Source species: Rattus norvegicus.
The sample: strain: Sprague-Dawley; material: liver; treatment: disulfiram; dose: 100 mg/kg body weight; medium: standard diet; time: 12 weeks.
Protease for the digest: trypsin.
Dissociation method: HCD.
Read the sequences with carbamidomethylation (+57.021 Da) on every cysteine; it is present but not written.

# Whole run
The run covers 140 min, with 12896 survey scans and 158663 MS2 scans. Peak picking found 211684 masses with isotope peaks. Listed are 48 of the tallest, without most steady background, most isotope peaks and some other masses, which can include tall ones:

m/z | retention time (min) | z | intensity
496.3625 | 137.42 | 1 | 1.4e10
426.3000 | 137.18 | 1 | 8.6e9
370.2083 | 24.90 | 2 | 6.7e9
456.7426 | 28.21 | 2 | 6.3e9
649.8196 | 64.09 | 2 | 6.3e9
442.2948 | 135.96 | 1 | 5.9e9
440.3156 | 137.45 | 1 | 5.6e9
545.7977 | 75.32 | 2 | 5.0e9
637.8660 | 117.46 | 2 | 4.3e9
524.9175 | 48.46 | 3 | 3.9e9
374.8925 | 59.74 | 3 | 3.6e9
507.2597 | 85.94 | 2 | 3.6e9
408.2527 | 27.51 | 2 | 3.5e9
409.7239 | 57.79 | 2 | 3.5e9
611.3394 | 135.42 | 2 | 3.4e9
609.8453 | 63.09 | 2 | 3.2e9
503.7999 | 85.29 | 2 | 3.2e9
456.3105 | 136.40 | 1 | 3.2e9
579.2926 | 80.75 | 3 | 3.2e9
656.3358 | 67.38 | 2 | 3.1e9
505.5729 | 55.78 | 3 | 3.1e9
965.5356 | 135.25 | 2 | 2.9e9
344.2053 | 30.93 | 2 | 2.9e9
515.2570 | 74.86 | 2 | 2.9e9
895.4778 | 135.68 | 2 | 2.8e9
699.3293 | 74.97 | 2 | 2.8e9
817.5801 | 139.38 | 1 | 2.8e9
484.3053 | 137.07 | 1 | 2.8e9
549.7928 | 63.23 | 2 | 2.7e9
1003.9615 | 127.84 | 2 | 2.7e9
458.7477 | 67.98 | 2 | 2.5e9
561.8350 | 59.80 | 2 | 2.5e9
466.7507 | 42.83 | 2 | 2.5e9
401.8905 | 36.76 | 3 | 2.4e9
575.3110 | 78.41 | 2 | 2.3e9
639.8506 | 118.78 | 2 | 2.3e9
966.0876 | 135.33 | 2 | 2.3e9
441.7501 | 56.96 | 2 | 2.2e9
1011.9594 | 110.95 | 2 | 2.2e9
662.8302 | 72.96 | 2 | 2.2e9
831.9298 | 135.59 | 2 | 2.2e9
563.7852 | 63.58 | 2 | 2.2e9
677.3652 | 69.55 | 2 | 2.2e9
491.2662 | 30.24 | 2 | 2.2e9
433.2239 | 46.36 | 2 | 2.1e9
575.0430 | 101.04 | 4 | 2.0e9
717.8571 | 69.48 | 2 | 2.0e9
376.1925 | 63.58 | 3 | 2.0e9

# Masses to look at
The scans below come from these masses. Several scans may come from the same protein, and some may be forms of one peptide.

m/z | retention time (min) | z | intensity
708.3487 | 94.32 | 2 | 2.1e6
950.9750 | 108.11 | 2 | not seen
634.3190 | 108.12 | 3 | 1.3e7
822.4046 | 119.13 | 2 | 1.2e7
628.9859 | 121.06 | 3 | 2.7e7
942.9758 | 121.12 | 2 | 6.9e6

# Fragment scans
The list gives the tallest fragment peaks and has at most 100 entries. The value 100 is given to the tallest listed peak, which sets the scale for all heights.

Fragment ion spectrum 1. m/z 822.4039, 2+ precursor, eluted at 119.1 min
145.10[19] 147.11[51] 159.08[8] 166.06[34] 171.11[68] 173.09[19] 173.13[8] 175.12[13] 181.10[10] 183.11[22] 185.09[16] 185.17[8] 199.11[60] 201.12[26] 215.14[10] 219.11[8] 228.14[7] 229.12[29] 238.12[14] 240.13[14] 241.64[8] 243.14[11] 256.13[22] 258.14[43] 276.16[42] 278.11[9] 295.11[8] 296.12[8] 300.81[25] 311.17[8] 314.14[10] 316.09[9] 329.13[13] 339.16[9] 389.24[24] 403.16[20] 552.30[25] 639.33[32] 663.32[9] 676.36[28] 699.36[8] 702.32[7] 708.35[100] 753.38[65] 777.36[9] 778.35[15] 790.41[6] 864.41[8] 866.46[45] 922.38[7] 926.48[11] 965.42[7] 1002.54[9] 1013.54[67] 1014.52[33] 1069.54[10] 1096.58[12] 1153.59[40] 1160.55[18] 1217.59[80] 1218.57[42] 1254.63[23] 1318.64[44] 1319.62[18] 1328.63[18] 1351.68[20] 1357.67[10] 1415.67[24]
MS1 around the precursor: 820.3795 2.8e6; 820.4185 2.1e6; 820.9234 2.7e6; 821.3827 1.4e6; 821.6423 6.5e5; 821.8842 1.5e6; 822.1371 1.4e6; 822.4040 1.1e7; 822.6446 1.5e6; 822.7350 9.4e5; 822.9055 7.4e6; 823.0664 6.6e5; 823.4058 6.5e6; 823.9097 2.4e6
Proposed peptides:
* LDPTGM[Oxidation]FLNSYLEK, probability 0.99
Protein: L-gulonolactone oxidase (Gulo, P10867)
Peaks accounted for:
| m/z | ion |
|---|---|
| 147.11 | y1 |
| 159.08 | internal TG |
| 171.11 | internal PT-CO |
| 181.10 | internal PT-H2O |
| 199.11 | internal PT |
| 201.12 | a2 |
| 215.14 | internal LE-CO |
| 228.14 | internal LN |
| 229.12 | b2 |
| 238.12 | internal PTG-H2O |
| 243.14 | internal LE |
| 256.13 | internal PTG |
| 258.14 | y2-H2O |
| 276.16 | y2 |
| 295.11 | internal M[Oxidation]F |
| 296.12 | internal DPT-H2O |
| 314.14 | internal DPT |
| 389.24 | y3 |
| 403.16 | internal PTGM[Oxidation] |
| 552.30 | y4 |
| 639.33 | y5 |
| 708.35 | y12++ |
| 753.38 | y6 |
| 778.35 | b7 |
| 866.46 | y7 |
| 1013.54 | y8 |
| 1153.59 | y10-CH4SO |
| 1160.55 | y9 |
| 1217.59 | y10 |
| 1318.64 | y11 |
| 1415.67 | y12 |

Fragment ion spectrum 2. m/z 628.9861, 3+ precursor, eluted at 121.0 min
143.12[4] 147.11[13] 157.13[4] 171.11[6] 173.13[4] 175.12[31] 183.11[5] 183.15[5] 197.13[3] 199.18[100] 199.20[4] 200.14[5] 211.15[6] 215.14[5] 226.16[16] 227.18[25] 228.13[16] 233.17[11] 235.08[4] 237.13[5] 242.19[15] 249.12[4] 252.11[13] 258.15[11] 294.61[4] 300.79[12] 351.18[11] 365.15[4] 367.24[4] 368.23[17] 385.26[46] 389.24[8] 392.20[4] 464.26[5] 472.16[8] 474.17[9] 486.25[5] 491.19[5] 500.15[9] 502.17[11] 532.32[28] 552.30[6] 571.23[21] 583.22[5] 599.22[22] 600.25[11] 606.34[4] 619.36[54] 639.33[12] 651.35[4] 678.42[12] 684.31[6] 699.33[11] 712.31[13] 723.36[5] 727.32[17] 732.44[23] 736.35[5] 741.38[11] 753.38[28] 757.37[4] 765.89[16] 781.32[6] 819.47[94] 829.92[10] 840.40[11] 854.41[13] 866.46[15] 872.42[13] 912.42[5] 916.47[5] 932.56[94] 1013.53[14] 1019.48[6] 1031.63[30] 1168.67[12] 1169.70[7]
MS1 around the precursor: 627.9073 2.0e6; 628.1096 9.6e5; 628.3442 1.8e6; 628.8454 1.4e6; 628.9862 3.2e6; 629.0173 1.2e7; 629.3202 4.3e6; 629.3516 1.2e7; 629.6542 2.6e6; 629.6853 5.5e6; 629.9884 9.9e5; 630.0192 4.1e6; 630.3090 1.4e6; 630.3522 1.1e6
Against scan 1, this peptide measures about 241.14 Da heavier. The peaks in common include scan 1's y1, y3, y4, y5, y6, y7 and y8. Shifted by that mass: that scan's b7 to 1019.48 (b9 here).
Proposed peptides:
* EKLDPTGMFLNSYLEK, probability 0.90
Protein: L-gulonolactone oxidase (Gulo, P10867)
Peaks accounted for:
| m/z | ion |
|---|---|
| 147.11 | y1 |
| 258.15 | b2 |
| 389.24 | y3 |
| 486.25 | b4 |
| 552.30 | y4 |
| 639.33 | y5 |
| 723.36 | b7-H2O |
| 736.35 | y6-NH3 |
| 741.38 | b7 |
| 753.38 | y6 |
| 854.41 | b8-H2O |
| 866.46 | y7 |
| 872.42 | b8 |
| 1013.53 | y8 |
| 1019.48 | b9 |

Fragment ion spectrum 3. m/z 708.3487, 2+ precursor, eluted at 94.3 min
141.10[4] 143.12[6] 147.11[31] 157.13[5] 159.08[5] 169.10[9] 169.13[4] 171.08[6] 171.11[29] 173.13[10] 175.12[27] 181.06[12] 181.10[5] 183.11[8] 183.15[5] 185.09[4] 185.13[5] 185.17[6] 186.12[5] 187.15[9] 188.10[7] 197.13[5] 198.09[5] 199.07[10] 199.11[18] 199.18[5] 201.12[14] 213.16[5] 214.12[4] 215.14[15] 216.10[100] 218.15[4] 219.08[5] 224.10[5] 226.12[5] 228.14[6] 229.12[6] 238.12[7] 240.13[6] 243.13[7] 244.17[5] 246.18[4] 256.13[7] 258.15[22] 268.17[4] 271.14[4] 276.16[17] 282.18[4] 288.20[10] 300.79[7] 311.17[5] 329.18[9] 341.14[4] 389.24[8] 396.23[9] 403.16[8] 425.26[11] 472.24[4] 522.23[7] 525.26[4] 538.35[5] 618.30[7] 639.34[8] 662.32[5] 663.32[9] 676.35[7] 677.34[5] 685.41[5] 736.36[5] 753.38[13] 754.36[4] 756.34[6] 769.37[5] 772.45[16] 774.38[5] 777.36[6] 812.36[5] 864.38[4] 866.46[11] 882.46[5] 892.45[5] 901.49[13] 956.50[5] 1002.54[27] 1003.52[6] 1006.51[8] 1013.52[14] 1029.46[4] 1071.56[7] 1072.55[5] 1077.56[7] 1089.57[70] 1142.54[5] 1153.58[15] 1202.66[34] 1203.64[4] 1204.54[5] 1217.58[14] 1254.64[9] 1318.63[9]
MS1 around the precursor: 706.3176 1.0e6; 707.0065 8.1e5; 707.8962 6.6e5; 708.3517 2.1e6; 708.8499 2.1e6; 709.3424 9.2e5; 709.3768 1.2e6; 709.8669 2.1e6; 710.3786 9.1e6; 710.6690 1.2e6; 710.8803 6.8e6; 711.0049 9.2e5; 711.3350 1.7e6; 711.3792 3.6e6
Against scan 1, this peptide measures about 228.11 Da lighter. Shared peaks include scan 1's y2, y3, y5, y6, y7, y8, y10 and y11.
Proposed peptides:
* PTGM[Oxidation]FLNSYLEK, probability 0.99
Protein: L-gulonolactone oxidase (Gulo, P10867)
Peaks accounted for:
| m/z | ion |
|---|---|
| 147.11 | y1 |
| 171.11 | a2 |
| 181.10 | b2-H2O |
| 199.11 | b2 |
| 228.14 | a3 |
| 238.12 | b3-H2O |
| 256.13 | b3 |
| 258.15 | y2-H2O |
| 276.16 | y2 |
| 389.24 | y3 |
| 403.16 | b4 |
| 522.23 | internal M[Oxidation]FLN |
| 639.34 | y5 |
| 663.32 | b6 |
| 676.35 | p-CH4SO++ |
| 736.36 | y6-NH3 |
| 753.38 | y6 |
| 777.36 | b7 |
| 864.38 | b8 |
| 866.46 | y7 |
| 1013.52 | y8 |
| 1142.54 | y9-H2O |
| 1153.58 | y10-CH4SO |
| 1217.58 | y10 |
| 1254.64 | y11-CH4SO |
| 1318.63 | y11 |

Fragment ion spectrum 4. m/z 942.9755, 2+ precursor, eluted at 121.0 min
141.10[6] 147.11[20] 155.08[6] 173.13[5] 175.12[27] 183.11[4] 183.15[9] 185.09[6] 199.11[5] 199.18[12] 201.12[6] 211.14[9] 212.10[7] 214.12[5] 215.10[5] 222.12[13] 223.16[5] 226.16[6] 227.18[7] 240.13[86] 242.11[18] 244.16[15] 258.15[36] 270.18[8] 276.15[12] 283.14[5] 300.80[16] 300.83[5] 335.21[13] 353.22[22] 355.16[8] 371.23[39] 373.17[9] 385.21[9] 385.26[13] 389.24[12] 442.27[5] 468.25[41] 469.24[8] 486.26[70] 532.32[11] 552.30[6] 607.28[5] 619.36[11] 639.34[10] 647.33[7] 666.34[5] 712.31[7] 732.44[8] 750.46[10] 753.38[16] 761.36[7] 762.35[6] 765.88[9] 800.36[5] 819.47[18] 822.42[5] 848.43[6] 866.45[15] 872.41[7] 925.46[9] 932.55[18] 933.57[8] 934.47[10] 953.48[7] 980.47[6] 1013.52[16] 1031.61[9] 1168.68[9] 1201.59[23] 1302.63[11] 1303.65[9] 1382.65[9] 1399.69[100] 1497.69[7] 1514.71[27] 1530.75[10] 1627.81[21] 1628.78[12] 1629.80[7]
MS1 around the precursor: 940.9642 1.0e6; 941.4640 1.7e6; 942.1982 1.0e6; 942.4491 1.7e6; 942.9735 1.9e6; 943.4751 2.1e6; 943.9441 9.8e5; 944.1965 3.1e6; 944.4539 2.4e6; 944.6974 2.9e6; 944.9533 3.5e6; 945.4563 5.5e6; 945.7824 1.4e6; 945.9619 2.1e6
Same neutral mass as scan 2, in a different charge state and at about the same time. Recurring here: scan 2's b8, y1, y3, y4, y5, y6, y7 and y8.
Proposed peptides:
* EKLDPTGMFLNSYLEK, probability 0.99
Protein: L-gulonolactone oxidase (Gulo, P10867)
Peaks accounted for:
| m/z | ion |
|---|---|
| 147.11 | y1 |
| 199.11 | internal PT |
| 240.13 | b2-H2O |
| 258.15 | b2 |
| 276.15 | y2 |
| 353.22 | b3-H2O |
| 371.23 | b3 |
| 389.24 | y3 |
| 468.25 | b4-H2O |
| 486.26 | b4 |
| 552.30 | y4 |
| 639.34 | y5 |
| 666.34 | b6-H2O |
| 753.38 | y6 |
| 866.45 | y7 |
| 872.41 | b8 |
| 934.47 | p-NH3++ |
| 1013.52 | y8 |
| 1201.59 | y10 |
| 1302.63 | y11 |
| 1399.69 | y12 |
| 1497.69 | y13-NH3 |
| 1514.71 | y13 |
| 1627.81 | y14 |

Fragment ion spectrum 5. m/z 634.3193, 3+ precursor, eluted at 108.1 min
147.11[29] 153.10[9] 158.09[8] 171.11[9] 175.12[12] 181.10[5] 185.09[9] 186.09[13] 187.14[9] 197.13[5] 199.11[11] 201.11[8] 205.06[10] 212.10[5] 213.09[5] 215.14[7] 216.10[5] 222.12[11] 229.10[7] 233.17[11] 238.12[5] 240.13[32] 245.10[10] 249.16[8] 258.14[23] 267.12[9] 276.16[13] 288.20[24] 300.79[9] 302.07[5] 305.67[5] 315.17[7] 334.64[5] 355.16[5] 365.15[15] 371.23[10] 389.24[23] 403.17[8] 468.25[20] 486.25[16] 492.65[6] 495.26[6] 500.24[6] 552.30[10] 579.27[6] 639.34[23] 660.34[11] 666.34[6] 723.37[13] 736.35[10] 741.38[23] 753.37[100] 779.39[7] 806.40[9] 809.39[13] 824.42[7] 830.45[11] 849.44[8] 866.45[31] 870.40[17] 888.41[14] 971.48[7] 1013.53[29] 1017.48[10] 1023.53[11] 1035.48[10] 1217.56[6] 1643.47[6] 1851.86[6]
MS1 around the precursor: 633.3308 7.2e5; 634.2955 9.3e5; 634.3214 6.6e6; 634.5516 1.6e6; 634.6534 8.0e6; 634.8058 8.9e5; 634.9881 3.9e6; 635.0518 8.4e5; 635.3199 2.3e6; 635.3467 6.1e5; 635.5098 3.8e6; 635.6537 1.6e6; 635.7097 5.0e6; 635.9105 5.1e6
Against scan 2, this peptide measures about 16.00 Da heavier. The peaks in common include that scan's b7, y1, y3, y4, y5, y6, y7 and y8. Shifted by that mass: scan 2's b8 to 888.41, b9 to 1035.48.
Proposed peptides:
* EKLDPTGM[Oxidation]FLNSYLEK, probability 0.99
Protein: L-gulonolactone oxidase (Gulo, P10867)
Peaks accounted for:
| m/z | ion |
|---|---|
| 147.11 | y1 |
| 171.11 | internal PT-CO |
| 181.10 | internal PT-H2O |
| 185.09 | internal DP-CO |
| 199.11 | internal PT |
| 205.06 | internal GM[Oxidation] |
| 213.09 | internal DP |
| 240.13 | b2-H2O |
| 258.14 | b2 |
| 276.16 | y2 |
| 315.17 | internal LNS |
| 365.15 | internal NSY |
| 371.23 | b3 |
| 389.24 | y3 |
| 468.25 | b4-H2O |
| 486.25 | b4 |
| 552.30 | y4 |
| 639.34 | y5 |
| 666.34 | b6-H2O |
| 723.37 | b7-H2O |
| 736.35 | y6-NH3 |
| 741.38 | b7 |
| 753.37 | y6 |
| 849.44 | y7-NH3 |
| 866.45 | y7 |
| 870.40 | b8-H2O |
| 888.41 | b8 |
| 971.48 | b9-CH4SO |
| 1013.53 | y8 |
| 1017.48 | b9-H2O |
| 1035.48 | b9 |

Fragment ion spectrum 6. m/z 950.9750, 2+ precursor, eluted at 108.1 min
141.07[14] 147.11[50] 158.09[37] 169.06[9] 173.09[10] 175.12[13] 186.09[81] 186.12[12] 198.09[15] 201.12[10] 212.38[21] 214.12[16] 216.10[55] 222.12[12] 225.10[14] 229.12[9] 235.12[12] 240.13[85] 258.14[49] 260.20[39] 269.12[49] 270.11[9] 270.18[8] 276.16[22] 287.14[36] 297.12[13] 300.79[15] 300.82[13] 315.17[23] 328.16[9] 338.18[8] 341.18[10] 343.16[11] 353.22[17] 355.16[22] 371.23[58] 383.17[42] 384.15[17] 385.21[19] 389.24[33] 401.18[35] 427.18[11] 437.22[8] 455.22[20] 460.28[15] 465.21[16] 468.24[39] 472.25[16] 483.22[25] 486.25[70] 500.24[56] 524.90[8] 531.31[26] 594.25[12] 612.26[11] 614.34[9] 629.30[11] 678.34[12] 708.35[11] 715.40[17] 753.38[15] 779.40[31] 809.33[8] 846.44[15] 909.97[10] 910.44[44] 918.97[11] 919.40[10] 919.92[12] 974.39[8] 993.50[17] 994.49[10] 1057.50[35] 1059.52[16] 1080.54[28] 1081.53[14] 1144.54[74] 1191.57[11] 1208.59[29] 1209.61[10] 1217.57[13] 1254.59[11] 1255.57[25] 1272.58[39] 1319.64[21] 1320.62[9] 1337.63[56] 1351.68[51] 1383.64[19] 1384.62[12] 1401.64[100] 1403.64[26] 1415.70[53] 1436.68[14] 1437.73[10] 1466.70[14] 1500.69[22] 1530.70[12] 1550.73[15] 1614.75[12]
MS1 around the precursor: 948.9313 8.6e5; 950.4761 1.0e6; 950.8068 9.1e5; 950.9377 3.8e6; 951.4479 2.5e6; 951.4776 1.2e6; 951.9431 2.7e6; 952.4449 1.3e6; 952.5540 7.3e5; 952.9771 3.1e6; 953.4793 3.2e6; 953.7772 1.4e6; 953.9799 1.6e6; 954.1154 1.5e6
Same neutral mass as scan 5, in a different charge state and at about the same time. Recurring here: scan 5's b2, b3, b4, y1, y2, y3 and y6.
Proposed peptides:
* EKLDPTGM[Oxidation]FLNSYLEK, probability 0.99
Protein: L-gulonolactone oxidase (Gulo, P10867)
Peaks accounted for:
| m/z | ion |
|---|---|
| 147.11 | y1 |
| 240.13 | b2-H2O |
| 258.14 | b2 |
| 276.16 | y2 |
| 315.17 | internal LNS |
| 353.22 | b3-H2O |
| 371.23 | b3 |
| 389.24 | y3 |
| 468.24 | b4-H2O |
| 486.25 | b4 |
| 708.35 | y12++ |
| 753.38 | y6 |
| 918.97 | p-CH4SO++ |
| 1351.68 | y12-CH4SO |
| 1415.70 | y12 |
| 1530.70 | y13 |

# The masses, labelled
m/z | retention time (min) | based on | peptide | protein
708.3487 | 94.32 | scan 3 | PTGM[Oxidation]FLNSYLEK | Gulo
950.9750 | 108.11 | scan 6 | EKLDPTGM[Oxidation]FLNSYLEK | Gulo
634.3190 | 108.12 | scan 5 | EKLDPTGM[Oxidation]FLNSYLEK | Gulo
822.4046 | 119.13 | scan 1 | LDPTGM[Oxidation]FLNSYLEK | Gulo
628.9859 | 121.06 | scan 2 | EKLDPTGMFLNSYLEK | Gulo
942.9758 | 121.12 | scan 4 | EKLDPTGMFLNSYLEK | Gulo

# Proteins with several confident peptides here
- Scans 1, 2, 3, 4, 5 and 6: 3 peptides of L-gulonolactone oxidase (Gulo, P10867). These scans cover residues 422-437 of its 440 residues.